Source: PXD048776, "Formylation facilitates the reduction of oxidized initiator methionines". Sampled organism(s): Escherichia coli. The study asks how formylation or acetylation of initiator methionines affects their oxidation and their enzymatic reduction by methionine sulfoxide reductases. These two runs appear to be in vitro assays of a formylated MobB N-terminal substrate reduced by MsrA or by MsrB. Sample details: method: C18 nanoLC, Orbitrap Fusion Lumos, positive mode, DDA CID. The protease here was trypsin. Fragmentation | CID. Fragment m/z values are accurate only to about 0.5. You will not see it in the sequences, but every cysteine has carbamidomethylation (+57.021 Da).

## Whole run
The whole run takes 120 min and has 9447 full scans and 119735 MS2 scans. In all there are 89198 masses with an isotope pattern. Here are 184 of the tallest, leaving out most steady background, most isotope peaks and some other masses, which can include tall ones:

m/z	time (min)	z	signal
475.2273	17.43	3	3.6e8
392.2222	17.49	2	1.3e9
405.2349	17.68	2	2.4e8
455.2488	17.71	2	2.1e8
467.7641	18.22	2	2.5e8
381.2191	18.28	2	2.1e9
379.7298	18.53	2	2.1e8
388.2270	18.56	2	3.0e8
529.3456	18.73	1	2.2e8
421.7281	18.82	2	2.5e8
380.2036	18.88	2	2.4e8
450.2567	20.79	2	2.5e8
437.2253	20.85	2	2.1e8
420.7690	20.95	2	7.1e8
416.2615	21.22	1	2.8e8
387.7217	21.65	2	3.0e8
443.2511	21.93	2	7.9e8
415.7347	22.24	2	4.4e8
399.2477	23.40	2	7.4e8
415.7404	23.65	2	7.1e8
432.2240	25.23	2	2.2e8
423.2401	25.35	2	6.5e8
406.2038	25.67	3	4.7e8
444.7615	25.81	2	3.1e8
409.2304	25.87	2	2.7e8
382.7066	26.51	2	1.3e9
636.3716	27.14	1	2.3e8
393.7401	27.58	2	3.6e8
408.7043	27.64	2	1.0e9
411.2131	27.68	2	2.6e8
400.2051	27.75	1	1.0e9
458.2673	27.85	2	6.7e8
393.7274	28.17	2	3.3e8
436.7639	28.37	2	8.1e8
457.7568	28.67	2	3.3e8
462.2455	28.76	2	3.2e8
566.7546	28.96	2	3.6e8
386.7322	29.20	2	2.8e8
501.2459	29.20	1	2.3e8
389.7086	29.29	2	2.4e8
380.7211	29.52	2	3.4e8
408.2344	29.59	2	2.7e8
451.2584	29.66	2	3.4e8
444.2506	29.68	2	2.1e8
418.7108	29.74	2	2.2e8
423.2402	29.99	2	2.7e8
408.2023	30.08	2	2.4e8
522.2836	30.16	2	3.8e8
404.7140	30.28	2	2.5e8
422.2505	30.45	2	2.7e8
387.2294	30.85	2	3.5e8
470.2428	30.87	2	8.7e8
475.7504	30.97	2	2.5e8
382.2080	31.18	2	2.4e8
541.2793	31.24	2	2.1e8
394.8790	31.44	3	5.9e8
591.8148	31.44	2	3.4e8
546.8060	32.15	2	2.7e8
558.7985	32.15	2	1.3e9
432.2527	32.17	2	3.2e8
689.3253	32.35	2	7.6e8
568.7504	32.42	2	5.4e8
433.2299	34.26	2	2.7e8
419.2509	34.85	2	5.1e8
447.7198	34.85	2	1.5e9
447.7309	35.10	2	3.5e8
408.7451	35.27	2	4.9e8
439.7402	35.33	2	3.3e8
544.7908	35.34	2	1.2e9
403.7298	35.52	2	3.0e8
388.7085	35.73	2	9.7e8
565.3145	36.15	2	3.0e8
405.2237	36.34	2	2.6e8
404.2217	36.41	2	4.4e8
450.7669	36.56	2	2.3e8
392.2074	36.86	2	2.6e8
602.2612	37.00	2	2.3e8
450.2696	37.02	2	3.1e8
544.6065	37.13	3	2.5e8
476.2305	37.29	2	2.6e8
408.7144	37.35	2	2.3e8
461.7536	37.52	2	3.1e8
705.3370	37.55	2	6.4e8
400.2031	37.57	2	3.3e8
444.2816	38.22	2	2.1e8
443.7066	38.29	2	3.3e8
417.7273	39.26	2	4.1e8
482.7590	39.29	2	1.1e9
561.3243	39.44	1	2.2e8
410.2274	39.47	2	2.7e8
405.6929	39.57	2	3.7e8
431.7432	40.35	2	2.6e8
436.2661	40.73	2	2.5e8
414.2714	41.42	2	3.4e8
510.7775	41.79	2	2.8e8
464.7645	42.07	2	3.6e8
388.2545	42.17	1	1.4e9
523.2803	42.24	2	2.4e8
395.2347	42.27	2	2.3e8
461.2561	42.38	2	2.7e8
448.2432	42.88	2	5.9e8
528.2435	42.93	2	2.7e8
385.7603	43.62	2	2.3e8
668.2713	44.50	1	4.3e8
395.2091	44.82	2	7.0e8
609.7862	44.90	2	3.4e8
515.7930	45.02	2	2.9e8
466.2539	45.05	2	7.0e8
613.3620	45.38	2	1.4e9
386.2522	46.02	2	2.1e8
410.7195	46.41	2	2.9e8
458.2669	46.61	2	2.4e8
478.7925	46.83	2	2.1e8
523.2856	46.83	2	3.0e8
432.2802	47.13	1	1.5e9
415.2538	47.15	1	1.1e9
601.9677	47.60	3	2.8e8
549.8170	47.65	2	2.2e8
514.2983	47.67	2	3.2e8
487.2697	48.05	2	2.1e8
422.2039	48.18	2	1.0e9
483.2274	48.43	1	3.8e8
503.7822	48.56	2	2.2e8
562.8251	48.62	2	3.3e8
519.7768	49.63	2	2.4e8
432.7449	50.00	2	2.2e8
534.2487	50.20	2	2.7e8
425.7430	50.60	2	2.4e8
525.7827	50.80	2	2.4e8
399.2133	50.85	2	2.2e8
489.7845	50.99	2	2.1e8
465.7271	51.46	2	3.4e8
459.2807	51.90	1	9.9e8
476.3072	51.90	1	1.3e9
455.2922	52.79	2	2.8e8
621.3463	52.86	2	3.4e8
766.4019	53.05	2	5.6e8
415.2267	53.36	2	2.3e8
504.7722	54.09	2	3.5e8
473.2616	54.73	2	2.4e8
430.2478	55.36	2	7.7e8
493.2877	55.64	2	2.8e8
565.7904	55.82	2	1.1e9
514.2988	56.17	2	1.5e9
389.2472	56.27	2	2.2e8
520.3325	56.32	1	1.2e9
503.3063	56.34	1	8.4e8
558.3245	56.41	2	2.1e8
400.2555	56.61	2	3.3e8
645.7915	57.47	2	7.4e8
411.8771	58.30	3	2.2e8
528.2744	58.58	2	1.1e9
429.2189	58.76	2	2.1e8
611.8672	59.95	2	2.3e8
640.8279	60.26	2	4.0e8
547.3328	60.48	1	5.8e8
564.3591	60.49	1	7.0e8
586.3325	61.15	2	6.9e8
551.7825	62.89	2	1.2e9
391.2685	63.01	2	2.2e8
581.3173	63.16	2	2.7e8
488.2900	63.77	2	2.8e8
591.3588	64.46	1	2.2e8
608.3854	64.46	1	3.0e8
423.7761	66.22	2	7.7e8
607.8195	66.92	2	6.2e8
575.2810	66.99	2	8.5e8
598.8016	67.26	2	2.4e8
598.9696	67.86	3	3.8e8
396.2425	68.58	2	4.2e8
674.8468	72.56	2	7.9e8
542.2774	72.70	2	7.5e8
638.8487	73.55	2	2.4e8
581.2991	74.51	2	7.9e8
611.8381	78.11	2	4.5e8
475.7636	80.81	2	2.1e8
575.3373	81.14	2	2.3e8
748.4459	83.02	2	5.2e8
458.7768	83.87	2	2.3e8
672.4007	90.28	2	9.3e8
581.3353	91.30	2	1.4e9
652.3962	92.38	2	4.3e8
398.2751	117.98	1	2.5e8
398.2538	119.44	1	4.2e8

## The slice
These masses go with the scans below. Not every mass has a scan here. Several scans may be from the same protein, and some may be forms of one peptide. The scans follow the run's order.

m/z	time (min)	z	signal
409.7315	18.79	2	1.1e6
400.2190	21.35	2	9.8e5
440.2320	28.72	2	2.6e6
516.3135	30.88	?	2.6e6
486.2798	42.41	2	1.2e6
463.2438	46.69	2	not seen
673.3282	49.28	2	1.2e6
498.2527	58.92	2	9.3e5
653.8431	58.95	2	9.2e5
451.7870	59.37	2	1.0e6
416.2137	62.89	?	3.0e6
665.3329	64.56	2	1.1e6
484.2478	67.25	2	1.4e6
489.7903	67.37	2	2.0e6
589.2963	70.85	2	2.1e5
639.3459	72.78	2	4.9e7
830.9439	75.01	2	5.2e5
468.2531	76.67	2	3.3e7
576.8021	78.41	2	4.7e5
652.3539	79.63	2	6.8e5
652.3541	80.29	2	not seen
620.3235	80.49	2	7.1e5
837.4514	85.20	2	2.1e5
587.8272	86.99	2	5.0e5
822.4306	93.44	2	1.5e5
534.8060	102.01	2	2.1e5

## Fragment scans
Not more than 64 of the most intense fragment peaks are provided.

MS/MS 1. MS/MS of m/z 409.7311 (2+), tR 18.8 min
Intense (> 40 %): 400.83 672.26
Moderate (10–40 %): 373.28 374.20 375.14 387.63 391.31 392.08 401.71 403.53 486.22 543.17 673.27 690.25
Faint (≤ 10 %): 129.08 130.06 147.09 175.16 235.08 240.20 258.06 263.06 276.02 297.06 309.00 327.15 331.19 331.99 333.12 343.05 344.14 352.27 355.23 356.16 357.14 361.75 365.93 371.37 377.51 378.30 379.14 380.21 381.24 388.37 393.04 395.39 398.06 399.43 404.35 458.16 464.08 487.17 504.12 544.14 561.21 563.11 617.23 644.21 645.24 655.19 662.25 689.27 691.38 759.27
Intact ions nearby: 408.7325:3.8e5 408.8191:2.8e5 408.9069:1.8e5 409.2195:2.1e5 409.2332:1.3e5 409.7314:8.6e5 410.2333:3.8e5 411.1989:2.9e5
Match: RVVMGEK
Probability correct: 0.99
Protein: Uridylate kinase (pyrH, P0A7F1)
Assigned peaks:
- y1, 147.09
- y2, 276.02
- y3, 333.12
- y4, 464.08
- y6, 662.25
- b3, 355.23
- b4, 486.22
- b5, 543.17
- b6, 672.26
- y2-H2O, 258.06
- b6-NH3, 655.19
- a3, 327.15
- a1 or y1-H2O, 129.08
- prec-H2O²⁺, 400.83
- b4 13C, 487.17
- b5 13C, 544.14
- b6 13C, 673.27

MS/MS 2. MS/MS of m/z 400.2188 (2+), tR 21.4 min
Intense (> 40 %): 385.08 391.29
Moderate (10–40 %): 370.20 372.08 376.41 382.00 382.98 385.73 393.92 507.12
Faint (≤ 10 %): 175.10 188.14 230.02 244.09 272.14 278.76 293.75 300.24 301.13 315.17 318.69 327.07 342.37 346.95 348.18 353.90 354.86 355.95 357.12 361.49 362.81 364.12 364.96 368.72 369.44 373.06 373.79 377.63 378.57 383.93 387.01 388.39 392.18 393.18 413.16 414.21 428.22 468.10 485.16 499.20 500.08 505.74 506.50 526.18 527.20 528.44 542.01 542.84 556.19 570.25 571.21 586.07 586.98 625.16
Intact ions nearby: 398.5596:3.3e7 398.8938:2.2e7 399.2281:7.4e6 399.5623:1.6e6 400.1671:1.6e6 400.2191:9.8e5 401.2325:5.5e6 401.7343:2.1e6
Match: DNAAIAPK
Probability correct: 0.99
Protein: Glycogen debranching enzyme (glgX, Q8X6X8)
Assigned peaks:
- y2, 244.09
- y3, 315.17
- y4, 428.22
- y5, 499.20
- y6, 570.25
- b2, 230.02
- b3, 301.13
- b4, 372.08
- b5, 485.16
- b6, 556.19
- b5-NH3, 468.10
- prec-H2O²⁺, 391.29
- y6 13C, 571.21

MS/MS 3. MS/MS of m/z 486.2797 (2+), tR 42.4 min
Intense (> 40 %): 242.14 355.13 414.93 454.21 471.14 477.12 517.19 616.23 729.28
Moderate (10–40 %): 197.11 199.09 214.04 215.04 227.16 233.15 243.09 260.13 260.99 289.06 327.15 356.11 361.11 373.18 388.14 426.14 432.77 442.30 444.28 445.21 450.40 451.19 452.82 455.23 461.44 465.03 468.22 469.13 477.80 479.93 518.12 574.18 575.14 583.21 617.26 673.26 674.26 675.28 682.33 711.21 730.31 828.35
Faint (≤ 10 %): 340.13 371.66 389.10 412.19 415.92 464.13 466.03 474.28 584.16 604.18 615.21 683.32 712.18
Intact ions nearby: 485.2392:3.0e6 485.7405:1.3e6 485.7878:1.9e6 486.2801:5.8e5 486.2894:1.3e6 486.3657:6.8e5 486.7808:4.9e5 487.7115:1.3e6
Match: unknown

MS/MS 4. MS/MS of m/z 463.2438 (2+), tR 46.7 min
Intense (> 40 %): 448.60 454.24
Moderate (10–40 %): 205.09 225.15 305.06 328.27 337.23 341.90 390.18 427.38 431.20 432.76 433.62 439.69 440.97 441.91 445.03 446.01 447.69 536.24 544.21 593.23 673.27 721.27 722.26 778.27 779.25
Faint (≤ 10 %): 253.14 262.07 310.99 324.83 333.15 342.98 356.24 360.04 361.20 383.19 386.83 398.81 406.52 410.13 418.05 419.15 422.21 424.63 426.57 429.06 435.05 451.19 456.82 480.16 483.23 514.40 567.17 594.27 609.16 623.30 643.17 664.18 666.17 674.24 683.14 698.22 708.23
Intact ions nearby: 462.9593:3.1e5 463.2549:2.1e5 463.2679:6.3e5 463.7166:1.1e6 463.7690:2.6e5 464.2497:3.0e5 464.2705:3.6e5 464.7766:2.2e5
Match: FGGALM[Dioxidation]AVK
Probability correct: 0.90
Protein: USG-1 protein (usg, P08390)
Assigned peaks:
- y4, 480.16
- y5, 593.23
- y6, 664.18
- y7, 721.27
- y7²⁺, 361.20
- y8, 778.27
- b2, 205.09
- b3, 262.07
- b6, 609.16
- a4, 305.06
- b4 or y6²⁺, 333.15
- prec-H2O²⁺, 454.24
- y5 13C, 594.27
- y7 13C, 722.26

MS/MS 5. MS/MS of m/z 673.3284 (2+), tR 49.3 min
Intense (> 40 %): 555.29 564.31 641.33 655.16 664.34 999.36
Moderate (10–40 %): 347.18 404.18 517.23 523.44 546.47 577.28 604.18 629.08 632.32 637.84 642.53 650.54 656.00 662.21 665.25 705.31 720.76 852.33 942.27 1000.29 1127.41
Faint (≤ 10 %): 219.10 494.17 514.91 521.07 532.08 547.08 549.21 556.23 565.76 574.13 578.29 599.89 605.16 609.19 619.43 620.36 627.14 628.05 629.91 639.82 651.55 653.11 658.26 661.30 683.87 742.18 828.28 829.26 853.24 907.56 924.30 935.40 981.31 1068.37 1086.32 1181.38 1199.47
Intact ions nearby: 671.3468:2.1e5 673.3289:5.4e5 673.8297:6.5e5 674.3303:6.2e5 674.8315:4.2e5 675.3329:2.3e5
Match: AFQM[Oxidation]M[Oxidation]TSLGSLK
Probability correct: 0.99
Protein: Octaprenyl diphosphate synthase (ispB, P0AD57)
Assigned peaks:
- y3, 347.18
- y4, 404.18
- y5, 517.23
- y6, 604.18
- y7, 705.31
- y8, 852.33
- y9, 999.36
- y10, 1127.41
- y10²⁺, 564.31
- y11²⁺, 637.84
- b2, 219.10
- b4, 494.17
- b5, 641.33
- b6, 742.18
- b7, 829.26
- b8, 942.27
- b10, 1086.32
- b11, 1199.47
- y10-H2O²⁺, 555.29
- b8-H2O, 924.30
- b10-H2O, 1068.37
- b11-H2O, 1181.38
- prec-H2O²⁺, 664.34
- y6 13C, 605.16
- b5 13C, 642.53
- y8 13C, 853.24
- y9 13C, 1000.29

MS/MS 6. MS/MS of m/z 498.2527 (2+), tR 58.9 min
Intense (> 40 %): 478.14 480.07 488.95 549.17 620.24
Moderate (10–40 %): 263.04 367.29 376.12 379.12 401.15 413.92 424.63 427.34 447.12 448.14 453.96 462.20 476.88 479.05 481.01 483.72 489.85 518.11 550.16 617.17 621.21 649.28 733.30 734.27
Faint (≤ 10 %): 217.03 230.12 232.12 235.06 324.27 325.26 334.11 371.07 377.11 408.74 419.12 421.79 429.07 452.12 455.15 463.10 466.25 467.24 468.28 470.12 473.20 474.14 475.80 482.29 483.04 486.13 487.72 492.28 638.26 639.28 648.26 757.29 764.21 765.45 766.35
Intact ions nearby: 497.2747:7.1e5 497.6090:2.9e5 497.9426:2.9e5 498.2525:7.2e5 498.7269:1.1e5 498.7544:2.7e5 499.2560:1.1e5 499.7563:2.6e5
Match: FDLAAVM[Oxidation]GR
Probability correct: 0.99
Protein: Glycogen debranching enzyme (glgX, Q8X6X8)
Assigned peaks:
- y2, 232.12
- y3, 379.12
- y4, 478.14
- y5, 549.17
- y6, 620.24
- y7, 733.30
- y7²⁺, 367.29
- y8²⁺, 424.63
- b2, 263.04
- b3, 376.12
- b4, 447.12
- b5, 518.11
- b6, 617.17
- b7, 764.21
- b4-H2O, 429.07
- a2, 235.06
- a4, 419.12
- prec-H2O²⁺, 488.95
- b3 13C, 377.11
- b4 13C, 448.14
- y4 13C, 479.05
- y5 13C, 550.16
- y6 13C, 621.21
- y7 13C, 734.27

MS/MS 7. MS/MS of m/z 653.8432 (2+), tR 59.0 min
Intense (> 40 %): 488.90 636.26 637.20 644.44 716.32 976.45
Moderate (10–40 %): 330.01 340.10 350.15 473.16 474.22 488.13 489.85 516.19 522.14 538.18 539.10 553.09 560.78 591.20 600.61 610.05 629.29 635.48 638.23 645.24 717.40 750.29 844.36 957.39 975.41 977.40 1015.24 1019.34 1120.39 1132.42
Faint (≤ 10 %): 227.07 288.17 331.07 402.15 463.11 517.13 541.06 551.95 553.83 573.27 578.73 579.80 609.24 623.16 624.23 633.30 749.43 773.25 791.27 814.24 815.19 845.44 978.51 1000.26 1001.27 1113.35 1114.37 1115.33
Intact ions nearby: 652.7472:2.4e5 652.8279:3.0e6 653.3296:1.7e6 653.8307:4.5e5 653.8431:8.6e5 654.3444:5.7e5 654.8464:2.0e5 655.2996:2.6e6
Match: SVM[Dioxidation]LQSLNNIR
Probability correct: 0.90
Protein: DNA-binding protein StpA (stpA, P0ACG2)
Assigned peaks:
- y2, 288.17
- y3, 402.15
- y4, 516.19
- y5, 629.29
- y6, 716.32
- y7, 844.36
- y8, 957.39
- y9, 1120.39
- y9²⁺, 560.78
- b3, 350.15
- b4, 463.11
- b5, 591.20
- b7, 791.27
- b9, 1019.34
- b10, 1132.42
- b5-H2O, 573.27
- b7-H2O, 773.25
- prec-H2O²⁺, 644.44
- y4 13C, 517.13
- y6 13C, 717.40
- y7 13C, 845.44

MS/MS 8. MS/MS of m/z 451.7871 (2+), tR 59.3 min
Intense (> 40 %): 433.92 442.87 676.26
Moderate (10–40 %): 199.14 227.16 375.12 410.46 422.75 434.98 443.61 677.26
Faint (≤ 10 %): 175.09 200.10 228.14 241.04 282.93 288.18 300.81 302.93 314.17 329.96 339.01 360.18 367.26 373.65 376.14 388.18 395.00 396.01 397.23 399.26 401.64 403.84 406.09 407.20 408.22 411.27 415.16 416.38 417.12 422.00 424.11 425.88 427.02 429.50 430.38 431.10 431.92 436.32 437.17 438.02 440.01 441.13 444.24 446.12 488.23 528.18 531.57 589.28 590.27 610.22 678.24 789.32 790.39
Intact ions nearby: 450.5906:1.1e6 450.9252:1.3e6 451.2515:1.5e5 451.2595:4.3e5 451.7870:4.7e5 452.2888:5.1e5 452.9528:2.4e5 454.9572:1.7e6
Match: ILSTLSLR
Probability correct: 0.99
Protein: Mechanosensitive channel MscK (mscK, P77338)
Assigned peaks:
- y1, 175.09
- y2, 288.18
- y3, 375.12
- y4, 488.23
- y5, 589.28
- y6, 676.26
- y7, 789.32
- b2, 227.16
- b3, 314.17
- b4, 415.16
- b5, 528.18
- a2, 199.14
- prec-H2O²⁺, 442.87
- prec-NH3²⁺, 443.61
- y6 13C, 677.26
- y7 13C, 790.39

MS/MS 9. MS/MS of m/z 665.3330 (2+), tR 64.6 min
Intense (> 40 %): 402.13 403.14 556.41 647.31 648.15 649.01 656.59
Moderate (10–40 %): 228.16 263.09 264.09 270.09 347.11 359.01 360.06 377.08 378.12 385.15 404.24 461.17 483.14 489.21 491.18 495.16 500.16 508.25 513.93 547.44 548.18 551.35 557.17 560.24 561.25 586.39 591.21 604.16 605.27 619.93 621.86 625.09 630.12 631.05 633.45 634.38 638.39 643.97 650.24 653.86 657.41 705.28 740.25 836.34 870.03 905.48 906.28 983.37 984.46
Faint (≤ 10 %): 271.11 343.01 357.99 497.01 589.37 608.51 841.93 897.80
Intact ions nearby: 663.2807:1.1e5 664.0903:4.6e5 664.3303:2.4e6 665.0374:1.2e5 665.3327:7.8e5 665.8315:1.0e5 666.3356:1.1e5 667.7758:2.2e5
Against scan 5, this peptide measures about 15.99 Da lighter. Shared peaks include scan 5's y6 and y7. Moved by the same mass, divided by the ion's charge: scan 5's b5 to 625.09, y8 to 836.34, y10²⁺ to 556.41.
Match: AFQM[Oxidation]MTSLGSLK
Probability correct: 0.90
Also possible: AFQMM[Oxidation]TSLGSLK (0.10)
Positional isomers that this scan does not fully resolve.
Protein: Octaprenyl diphosphate synthase (ispB, P0AD57)
Assigned peaks (best match):
- y6, 604.16
- y7, 705.28
- y8, 836.34
- y10²⁺, 556.41
- b5, 625.09
- y5-NH3, 500.16
- b3 or y3, 347.11
- y9 or b9, 983.37
- prec-H2O²⁺, 656.59
- y6 13C, 605.27

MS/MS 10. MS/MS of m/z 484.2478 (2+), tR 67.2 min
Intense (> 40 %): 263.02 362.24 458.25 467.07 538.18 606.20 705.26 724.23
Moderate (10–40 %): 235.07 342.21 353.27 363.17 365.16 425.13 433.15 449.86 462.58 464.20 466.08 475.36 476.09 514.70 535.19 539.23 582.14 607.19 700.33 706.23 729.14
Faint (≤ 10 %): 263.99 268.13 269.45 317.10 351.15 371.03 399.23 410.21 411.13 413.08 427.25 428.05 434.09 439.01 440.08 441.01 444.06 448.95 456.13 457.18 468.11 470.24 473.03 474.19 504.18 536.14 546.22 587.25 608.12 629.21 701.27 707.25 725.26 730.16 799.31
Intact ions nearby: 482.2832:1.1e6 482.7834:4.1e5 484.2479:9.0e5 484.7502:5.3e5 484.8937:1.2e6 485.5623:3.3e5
Match: DFVAAW[Dioxidation]VK
Probability correct: 0.85
Protein: Catalase-peroxidase 1 (katG1, Q7A978) (or a close relative)
Assigned peaks:
- y3, 464.20
- y4, 535.19
- y4²⁺, 268.13
- y5, 606.20
- y6, 705.26
- y6²⁺, 353.27
- b2, 263.02
- b3, 362.24
- b4, 433.15
- b5, 504.18
- a2, 235.07
- prec-H2O²⁺, 475.36
- b3 13C, 363.17
- b4 13C, 434.09
- y4 13C, 536.14
- y5 13C, 607.19
- y6 13C, 706.23

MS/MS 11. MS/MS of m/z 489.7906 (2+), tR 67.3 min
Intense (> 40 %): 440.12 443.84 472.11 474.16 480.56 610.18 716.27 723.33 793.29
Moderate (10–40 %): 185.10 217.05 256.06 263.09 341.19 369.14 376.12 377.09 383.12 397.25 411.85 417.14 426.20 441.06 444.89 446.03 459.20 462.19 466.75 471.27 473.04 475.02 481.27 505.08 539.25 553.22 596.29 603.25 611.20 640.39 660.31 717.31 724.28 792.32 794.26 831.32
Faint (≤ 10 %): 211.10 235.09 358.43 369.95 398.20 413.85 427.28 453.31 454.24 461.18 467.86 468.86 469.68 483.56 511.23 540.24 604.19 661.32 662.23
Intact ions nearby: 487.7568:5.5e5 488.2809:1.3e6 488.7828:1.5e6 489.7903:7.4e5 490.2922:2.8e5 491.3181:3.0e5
Match: VGVIGIGGLGH
Probability correct: 0.99
Protein: Aldehyde reductase Ahr (ahr, P27250)
Assigned peaks:
- y4, 383.12
- y5, 440.12
- y6, 553.22
- y7, 610.18
- y8, 723.33
- y9²⁺, 411.85
- b3, 256.06
- b4, 369.14
- b5, 426.20
- b6, 539.25
- b7, 596.29
- a4, 341.19
- prec-H2O²⁺, 480.56
- b4 13C, 369.95
- b5 13C, 427.28
- y5 13C, 441.06
- b6 13C, 540.24
- y7 13C, 611.20
- y8 13C, 724.28

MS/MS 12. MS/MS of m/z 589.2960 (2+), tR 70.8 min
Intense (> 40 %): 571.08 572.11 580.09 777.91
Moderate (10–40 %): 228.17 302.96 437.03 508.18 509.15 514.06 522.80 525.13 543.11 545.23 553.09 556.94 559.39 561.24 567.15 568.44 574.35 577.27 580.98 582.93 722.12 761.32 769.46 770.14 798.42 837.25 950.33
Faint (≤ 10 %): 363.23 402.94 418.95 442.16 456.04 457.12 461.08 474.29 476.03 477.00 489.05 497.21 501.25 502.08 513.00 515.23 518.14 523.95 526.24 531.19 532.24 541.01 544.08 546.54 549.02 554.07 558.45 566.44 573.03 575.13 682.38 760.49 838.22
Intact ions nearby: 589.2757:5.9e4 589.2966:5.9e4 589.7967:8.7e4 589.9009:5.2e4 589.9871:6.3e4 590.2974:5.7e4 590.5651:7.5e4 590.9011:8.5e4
Match: LNIDDVDFAR
Probability correct: 0.95
Protein: Uncharacterized sugar kinase YdjH (ydjH, P77493)
Assigned peaks:
- y4, 508.18
- y6, 722.12
- y7, 837.25
- y8, 950.33
- b2, 228.17
- b4, 456.04
- b5, 571.08
- b5-H2O, 553.09
- prec-H2O²⁺, 580.09
- b5 13C, 572.11
- y7 13C, 838.22

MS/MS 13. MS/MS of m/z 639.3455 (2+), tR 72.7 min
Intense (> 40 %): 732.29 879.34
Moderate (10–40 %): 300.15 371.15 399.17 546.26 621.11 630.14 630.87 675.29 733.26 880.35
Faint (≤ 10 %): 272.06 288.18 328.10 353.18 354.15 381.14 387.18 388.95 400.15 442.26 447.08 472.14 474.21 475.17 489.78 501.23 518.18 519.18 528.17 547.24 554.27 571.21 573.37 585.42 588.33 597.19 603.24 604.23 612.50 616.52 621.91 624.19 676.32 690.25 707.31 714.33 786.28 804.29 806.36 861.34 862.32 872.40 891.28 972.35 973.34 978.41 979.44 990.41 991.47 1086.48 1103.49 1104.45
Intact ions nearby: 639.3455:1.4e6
Match: ADLVFGSNSVLR
Probability correct: 0.99
Protein: Catalase-peroxidase 1 (katG1, Q7A978) (or a close relative)
Assigned peaks:
- y2, 288.18
- y3, 387.18
- y4, 474.21
- y5, 588.33
- y6, 675.29
- y7, 732.29
- y8, 879.34
- y9, 978.41
- y9²⁺, 489.78
- b3, 300.15
- b4, 399.17
- b5, 546.26
- b6, 603.24
- b7, 690.25
- b8, 804.29
- b9, 891.28
- b10, 990.41
- b11, 1103.49
- y5-NH3, 571.21
- y7-H2O, 714.33
- y8-H2O, 861.34
- y8-NH3, 862.32
- b4-H2O, 381.14
- b5-H2O, 528.17
- b8-H2O, 786.28
- b10-H2O, 972.35
- b10-NH3, 973.34
- b11-NH3, 1086.48
- a3, 272.06
- a4, 371.15
- a5, 518.18
- prec-H2O²⁺, 630.14
- b4 13C, 400.15
- y4 13C, 475.17
- b5 13C, 547.24
- b6 13C, 604.23
- y6 13C, 676.32
- y7 13C, 733.26
- y8 13C, 880.35
- y9 13C, 979.44
- b10 13C, 991.47
- b11 13C, 1104.45

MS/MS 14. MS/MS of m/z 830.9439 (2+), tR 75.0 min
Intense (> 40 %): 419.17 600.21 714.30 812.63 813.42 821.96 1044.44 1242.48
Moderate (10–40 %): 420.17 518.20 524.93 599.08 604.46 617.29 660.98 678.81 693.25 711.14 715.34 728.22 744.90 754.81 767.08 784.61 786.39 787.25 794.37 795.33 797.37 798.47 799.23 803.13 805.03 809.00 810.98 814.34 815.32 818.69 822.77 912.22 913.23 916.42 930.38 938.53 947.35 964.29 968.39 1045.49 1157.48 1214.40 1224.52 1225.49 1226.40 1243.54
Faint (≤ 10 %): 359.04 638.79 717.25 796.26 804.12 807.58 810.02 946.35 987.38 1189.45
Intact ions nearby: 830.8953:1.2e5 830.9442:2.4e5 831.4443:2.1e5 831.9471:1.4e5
Match: QFNNIGATTPVVPFR
Probability correct: 0.99
Protein: Protein FimF (fimF, P08189)
Assigned peaks:
- y3, 419.17
- y4, 518.20
- y5, 617.29
- y6, 714.30
- y7, 815.32
- y8, 916.42
- y9, 987.38
- y10, 1044.44
- y11, 1157.48
- y13²⁺, 693.25
- b9, 947.35
- b12, 1242.48
- y7-H2O, 797.37
- b5-H2O, 599.08
- b5-NH3, 600.21
- b7-NH3, 728.22
- b9-NH3, 930.38
- b12-H2O, 1224.52
- b12-NH3, 1225.49
- prec-H2O²⁺, 821.96
- y3 13C, 420.17
- y6 13C, 715.34
- y10 13C, 1045.49
- b12-NH3 13C, 1226.40
- b12 13C, 1243.54

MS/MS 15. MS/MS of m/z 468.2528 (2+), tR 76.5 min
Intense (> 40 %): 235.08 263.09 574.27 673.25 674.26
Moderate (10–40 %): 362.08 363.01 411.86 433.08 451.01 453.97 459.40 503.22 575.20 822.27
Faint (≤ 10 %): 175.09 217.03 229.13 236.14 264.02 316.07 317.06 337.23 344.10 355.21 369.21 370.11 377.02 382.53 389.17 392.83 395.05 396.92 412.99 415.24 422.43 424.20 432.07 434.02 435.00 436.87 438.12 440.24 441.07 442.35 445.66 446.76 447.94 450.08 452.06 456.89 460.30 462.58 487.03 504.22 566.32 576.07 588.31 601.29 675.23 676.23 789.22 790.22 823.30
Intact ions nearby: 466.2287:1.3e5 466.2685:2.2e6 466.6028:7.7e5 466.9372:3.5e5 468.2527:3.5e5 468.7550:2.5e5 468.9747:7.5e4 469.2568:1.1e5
Against scan 10, this peptide measures about 31.99 Da lighter. Recurring here: that scan's b2, b3 and b4. Moved by the same mass: scan 10's y3 to 432.07, y4 to 503.22, y5 to 574.27, y6 to 673.25.
Match: DFVAAWVK
Probability correct: 0.99
Protein: Catalase-peroxidase 1 (katG1, Q7A978) (or a close relative)
Assigned peaks:
- y3, 432.07
- y4, 503.22
- y5, 574.27
- y6, 673.25
- b2, 263.09
- b3, 362.08
- b4, 433.08
- b7, 789.22
- y2-NH3, 229.13
- b3-H2O, 344.10
- a2, 235.08
- prec-H2O²⁺, 459.40
- b3 13C, 363.01
- b4 13C, 434.02
- y5 13C, 575.20
- y6 13C, 674.26
- b7 13C, 790.22

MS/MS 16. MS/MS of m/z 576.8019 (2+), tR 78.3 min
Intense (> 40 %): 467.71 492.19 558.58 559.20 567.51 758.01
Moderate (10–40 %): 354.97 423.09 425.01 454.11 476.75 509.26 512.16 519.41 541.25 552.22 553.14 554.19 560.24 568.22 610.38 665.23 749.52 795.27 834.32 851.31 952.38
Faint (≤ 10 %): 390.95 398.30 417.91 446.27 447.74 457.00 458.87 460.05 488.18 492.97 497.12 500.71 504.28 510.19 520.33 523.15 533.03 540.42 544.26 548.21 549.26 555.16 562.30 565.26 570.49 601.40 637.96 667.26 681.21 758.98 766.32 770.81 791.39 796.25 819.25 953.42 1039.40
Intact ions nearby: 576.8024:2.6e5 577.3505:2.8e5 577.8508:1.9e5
Match: ISTWLELM[Dioxidation]K
Probability correct: 0.90
Protein: DNA-binding protein StpA (stpA, P0ACG2)
Assigned peaks:
- y3, 423.09
- y4, 552.22
- y5, 665.23
- y6, 851.31
- y7, 952.38
- y7²⁺, 476.75
- y8, 1039.40
- b4, 488.18
- y6-NH3, 834.32
- prec-H2O²⁺, 567.51
- y7 13C, 953.42

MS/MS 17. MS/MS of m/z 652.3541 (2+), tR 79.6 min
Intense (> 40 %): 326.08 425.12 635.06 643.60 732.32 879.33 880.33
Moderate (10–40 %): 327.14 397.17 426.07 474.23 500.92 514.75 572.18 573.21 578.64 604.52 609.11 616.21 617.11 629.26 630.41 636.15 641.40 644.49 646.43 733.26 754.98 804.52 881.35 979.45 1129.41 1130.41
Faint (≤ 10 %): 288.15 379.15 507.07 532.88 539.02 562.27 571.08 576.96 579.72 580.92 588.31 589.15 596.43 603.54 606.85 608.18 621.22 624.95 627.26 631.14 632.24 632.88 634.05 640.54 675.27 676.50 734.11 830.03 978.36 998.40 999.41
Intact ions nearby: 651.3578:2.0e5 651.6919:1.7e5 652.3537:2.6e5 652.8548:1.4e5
Against scan 13, this peptide measures about 26.02 Da heavier. Recurring here: scan 13's y2, y4, y5, y6, y7, y8 and y9. Moved by the same mass: that scan's b3 to 326.08, b4 to 425.12, b5 to 572.18, b6 to 629.26, b11 to 1129.41.
Match: [Delta:H(2)C(2)]-ADLVFGSNSVLR
Probability correct: 0.85
Protein: Catalase-peroxidase 1 (katG1, Q7A978) (or a close relative)
Assigned peaks:
- y2, 288.15
- y4, 474.23
- y5, 588.31
- y6, 675.27
- y7, 732.32
- y8, 879.33
- y9, 978.36
- b3, 326.08
- b4, 425.12
- b5, 572.18
- b6, 629.26
- b11, 1129.41
- b10-H2O, 998.40
- b10-NH3, 999.41
- a4, 397.17
- prec-H2O²⁺, 643.60
- b4 13C, 426.07
- b5 13C, 573.21
- y7 13C, 733.26

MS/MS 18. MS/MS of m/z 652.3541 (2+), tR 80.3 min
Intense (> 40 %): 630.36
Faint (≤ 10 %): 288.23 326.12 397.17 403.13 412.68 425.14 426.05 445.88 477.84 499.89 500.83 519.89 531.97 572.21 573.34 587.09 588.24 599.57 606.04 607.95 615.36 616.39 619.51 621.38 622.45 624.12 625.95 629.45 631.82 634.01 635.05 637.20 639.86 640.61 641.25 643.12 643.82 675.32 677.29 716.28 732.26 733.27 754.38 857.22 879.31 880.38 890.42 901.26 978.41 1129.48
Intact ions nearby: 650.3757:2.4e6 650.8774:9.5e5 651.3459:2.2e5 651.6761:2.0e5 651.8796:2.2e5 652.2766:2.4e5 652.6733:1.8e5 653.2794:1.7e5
The same precursor as scan 17. Recurring here: scan 17's b3, b4, b5, y7 and y8.
Match: [Delta:H(2)C(2)]-ADLVFGSNSVLR
Probability correct: 0.85
Protein: Catalase-peroxidase 1 (katG1, Q7A978) (or a close relative)
Assigned peaks:
- y7, 732.26
- y8, 879.31
- b3, 326.12
- b4, 425.14
- b5, 572.21
- prec-H2O²⁺, 643.12
- b4 13C, 426.05
- y7 13C, 733.27
- y8 13C, 880.38

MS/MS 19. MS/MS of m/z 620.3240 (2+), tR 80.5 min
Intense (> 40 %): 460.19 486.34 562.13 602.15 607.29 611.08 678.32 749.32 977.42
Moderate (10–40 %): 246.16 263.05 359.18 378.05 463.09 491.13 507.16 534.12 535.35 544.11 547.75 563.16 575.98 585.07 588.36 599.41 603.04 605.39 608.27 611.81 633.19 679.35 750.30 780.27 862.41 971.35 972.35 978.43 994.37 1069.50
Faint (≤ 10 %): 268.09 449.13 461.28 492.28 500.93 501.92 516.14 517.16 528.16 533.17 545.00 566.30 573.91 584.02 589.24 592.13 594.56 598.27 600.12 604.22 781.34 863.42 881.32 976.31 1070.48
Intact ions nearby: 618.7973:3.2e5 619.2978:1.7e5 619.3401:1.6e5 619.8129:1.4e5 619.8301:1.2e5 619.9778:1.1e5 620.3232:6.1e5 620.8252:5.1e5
Match: VM[Dioxidation]DLAAFTLAR
Probability correct: 0.90
Protein: Uridylate kinase (pyrH, P0A7F1)
Assigned peaks:
- y2, 246.16
- y3, 359.18
- y4, 460.19
- y5, 607.29
- y6, 678.32
- y7, 749.32
- y8, 862.41
- y9, 977.42
- b2, 263.05
- b3, 378.05
- b4, 491.13
- b5, 562.13
- b6, 633.19
- b7, 780.27
- b8, 881.32
- b9, 994.37
- b5-H2O, 544.11
- b9-H2O, 976.31
- a4, 463.09
- prec-H2O²⁺, 611.08
- y4 13C, 461.28
- b4 13C, 492.28
- b5 13C, 563.16
- y5 13C, 608.27
- y6 13C, 679.35
- y7 13C, 750.30
- b7 13C, 781.34
- y9 13C, 978.43

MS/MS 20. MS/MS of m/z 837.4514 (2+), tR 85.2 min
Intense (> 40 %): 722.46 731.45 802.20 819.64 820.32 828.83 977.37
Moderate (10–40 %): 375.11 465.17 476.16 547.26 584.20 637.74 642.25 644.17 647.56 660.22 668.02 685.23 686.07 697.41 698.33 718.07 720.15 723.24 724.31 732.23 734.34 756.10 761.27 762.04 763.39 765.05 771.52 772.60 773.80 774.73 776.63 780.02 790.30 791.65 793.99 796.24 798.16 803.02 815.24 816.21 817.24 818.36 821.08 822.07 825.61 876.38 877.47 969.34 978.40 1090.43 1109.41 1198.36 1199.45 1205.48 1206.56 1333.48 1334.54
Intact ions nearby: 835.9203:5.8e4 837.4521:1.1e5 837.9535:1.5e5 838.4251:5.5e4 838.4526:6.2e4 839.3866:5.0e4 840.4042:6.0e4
Match: LVQQDLTDTLATLDK
Probability correct: 0.99
Protein: Mechanosensitive channel MscK (mscK, P77338)
Assigned peaks:
- y3, 375.11
- y4, 476.16
- y5, 547.26
- y6, 660.22
- y7, 761.27
- y8, 876.38
- y9, 977.37
- y10, 1090.43
- y11, 1205.48
- y12, 1333.48
- y13²⁺, 731.45
- b5, 584.20
- b6, 697.41
- y6-H2O, 642.25
- b10-H2O, 1109.41
- b6 13C, 698.33
- y8 13C, 877.47
- y9 13C, 978.40

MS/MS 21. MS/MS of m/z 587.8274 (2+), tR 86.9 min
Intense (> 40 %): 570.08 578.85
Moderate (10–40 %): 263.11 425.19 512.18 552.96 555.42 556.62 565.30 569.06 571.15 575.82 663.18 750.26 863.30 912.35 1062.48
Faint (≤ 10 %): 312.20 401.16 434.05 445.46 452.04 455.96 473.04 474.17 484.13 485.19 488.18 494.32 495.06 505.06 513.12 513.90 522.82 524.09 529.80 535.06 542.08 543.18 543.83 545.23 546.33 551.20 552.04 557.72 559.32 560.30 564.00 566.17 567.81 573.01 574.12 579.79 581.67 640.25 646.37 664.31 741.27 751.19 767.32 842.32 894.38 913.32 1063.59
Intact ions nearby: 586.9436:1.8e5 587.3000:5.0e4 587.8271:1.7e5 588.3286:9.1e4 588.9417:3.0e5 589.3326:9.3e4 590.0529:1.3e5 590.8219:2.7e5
Match: VVILSAGTGNPF
Probability correct: 0.99
Protein: Uridylate kinase (pyrH, P0A7F1)
Assigned peaks:
- y2, 263.11
- y4, 434.05
- y5, 535.06
- y7, 663.18
- y8, 750.26
- y9, 863.30
- b3, 312.20
- b4, 425.19
- b5, 512.18
- b7, 640.25
- b8, 741.27
- b10, 912.35
- b5-H2O, 494.32
- b6-H2O, 565.30
- b10-H2O, 894.38
- prec-H2O²⁺, 578.85
- b5 13C, 513.12
- b6-H2O 13C, 566.17
- y7 13C, 664.31
- y8 13C, 751.19
- b10 13C, 913.32

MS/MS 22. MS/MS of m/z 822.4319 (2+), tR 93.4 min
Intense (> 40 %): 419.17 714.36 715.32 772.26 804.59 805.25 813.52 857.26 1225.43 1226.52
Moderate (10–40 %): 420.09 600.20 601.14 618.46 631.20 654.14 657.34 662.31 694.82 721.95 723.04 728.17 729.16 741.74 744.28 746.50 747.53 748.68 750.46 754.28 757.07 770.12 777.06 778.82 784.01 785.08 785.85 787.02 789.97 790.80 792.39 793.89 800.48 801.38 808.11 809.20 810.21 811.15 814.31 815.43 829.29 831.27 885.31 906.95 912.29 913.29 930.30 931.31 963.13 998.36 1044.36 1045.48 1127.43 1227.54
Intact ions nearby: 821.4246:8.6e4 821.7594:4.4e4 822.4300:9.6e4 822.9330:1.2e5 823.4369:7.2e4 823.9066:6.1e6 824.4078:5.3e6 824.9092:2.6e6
Relative to scan 14, this peptide measures about 17.02 Da lighter. Recurring here: scan 14's y3, y6 and y7. Moved by the same mass: that scan's b9 to 930.30, b12 to 1225.43.
Match: [Gln->pyro-Glu]-QFNNIGATTPVVPFR
Probability correct: 0.90
Protein: Protein FimF (fimF, P08189)
Assigned peaks:
- y3, 419.17
- y6, 714.36
- y7, 815.43
- b5, 600.20
- b6, 657.34
- b8, 829.29
- b9, 930.30
- b12, 1225.43
- b9-H2O, 912.29
- a8, 801.38
- prec-H2O²⁺, 813.52
- y3 13C, 420.09

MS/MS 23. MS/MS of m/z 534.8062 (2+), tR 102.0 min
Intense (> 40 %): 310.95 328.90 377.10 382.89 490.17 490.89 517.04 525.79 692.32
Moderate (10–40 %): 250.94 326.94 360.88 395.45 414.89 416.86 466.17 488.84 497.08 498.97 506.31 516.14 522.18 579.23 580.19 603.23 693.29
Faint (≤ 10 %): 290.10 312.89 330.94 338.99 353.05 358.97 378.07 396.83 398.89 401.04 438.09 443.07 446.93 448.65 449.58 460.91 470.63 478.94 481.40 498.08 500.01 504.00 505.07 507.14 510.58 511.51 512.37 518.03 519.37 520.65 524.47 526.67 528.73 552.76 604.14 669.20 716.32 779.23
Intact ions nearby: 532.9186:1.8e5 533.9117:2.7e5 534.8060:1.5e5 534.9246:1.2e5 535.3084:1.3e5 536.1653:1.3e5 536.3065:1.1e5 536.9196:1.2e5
Match: [Gln->pyro-Glu]-QLQILLSDR
Probability correct: 0.95
Protein: Glycogen debranching enzyme (glgX, Q8X6X8)
Assigned peaks:
- y2, 290.10
- y3, 377.10
- y4, 490.17
- y5, 603.23
- y6, 716.32
- b3, 353.05
- b4, 466.17
- b5, 579.23
- b6, 692.32
- prec-H2O²⁺, 525.79
- y3 13C, 378.07
- b5 13C, 580.19
- y5 13C, 604.14
- b6 13C, 693.29

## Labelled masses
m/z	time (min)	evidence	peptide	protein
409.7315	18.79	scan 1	RVVMGEK	pyrH
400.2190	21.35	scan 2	DNAAIAPK	glgX
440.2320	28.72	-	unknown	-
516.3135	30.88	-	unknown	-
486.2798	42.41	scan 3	unknown	-
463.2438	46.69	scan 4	FGGALM[Dioxidation]AVK	usg
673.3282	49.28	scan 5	AFQM[Oxidation]M[Oxidation]TSLGSLK	ispB
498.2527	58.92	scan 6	FDLAAVM[Oxidation]GR	glgX
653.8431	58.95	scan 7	SVM[Dioxidation]LQSLNNIR	stpA
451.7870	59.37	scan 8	ILSTLSLR	mscK
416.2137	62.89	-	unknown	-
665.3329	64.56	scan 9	AFQM[Oxidation]MTSLGSLK (site uncertain)	ispB
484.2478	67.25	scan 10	DFVAAW[Dioxidation]VK	katG1 (or a close relative)
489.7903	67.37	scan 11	VGVIGIGGLGH	ahr
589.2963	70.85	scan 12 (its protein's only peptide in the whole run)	LNIDDVDFAR	ydjH (rests on one peptide)
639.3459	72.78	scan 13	ADLVFGSNSVLR	katG1 (or a close relative)
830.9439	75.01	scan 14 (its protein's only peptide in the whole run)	QFNNIGATTPVVPFR	fimF (rests on one peptide)
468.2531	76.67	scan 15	DFVAAWVK	katG1 (or a close relative)
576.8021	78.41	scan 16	ISTWLELM[Dioxidation]K	stpA
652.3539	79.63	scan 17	[Delta:H(2)C(2)]-ADLVFGSNSVLR	katG1 (or a close relative)
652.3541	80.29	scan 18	[Delta:H(2)C(2)]-ADLVFGSNSVLR	katG1 (or a close relative)
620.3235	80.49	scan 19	VM[Dioxidation]DLAAFTLAR	pyrH
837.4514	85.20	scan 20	LVQQDLTDTLATLDK	mscK
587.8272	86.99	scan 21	VVILSAGTGNPF	pyrH
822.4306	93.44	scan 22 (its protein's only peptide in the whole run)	[Gln->pyro-Glu]-QFNNIGATTPVVPFR	fimF (rests on one peptide)
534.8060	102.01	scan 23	[Gln->pyro-Glu]-QLQILLSDR	glgX

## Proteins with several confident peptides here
- Scans 1, 19 and 21: 3 peptides of Uridylate kinase (pyrH, P0A7F1). These scans cover residues 131-142, 199-209 and 228-234 of its 241 residues.
- Scans 2, 6 and 23: 3 peptides of Glycogen debranching enzyme (glgX, Q8X6X8). These scans cover residues 121-128, 335-343 and 598-606 of its 657 residues.
- Scans 7 and 16: 2 peptides of DNA-binding protein StpA (stpA, P0ACG2). These scans cover residues 2-12 and 58-66 of its 134 residues.
- Scans 8 and 20: 2 peptides of Mechanosensitive channel MscK (mscK, P77338). These scans cover residues 66-80 and 124-131 of its 1120 residues.
- Scans 10, 13, 15, 17 and 18: 2 peptides of Catalase-peroxidase 1 (katG1, Q7A978). These scans cover residues 680-691 and 709-716 of its 726 residues. Each could also come from a close relative.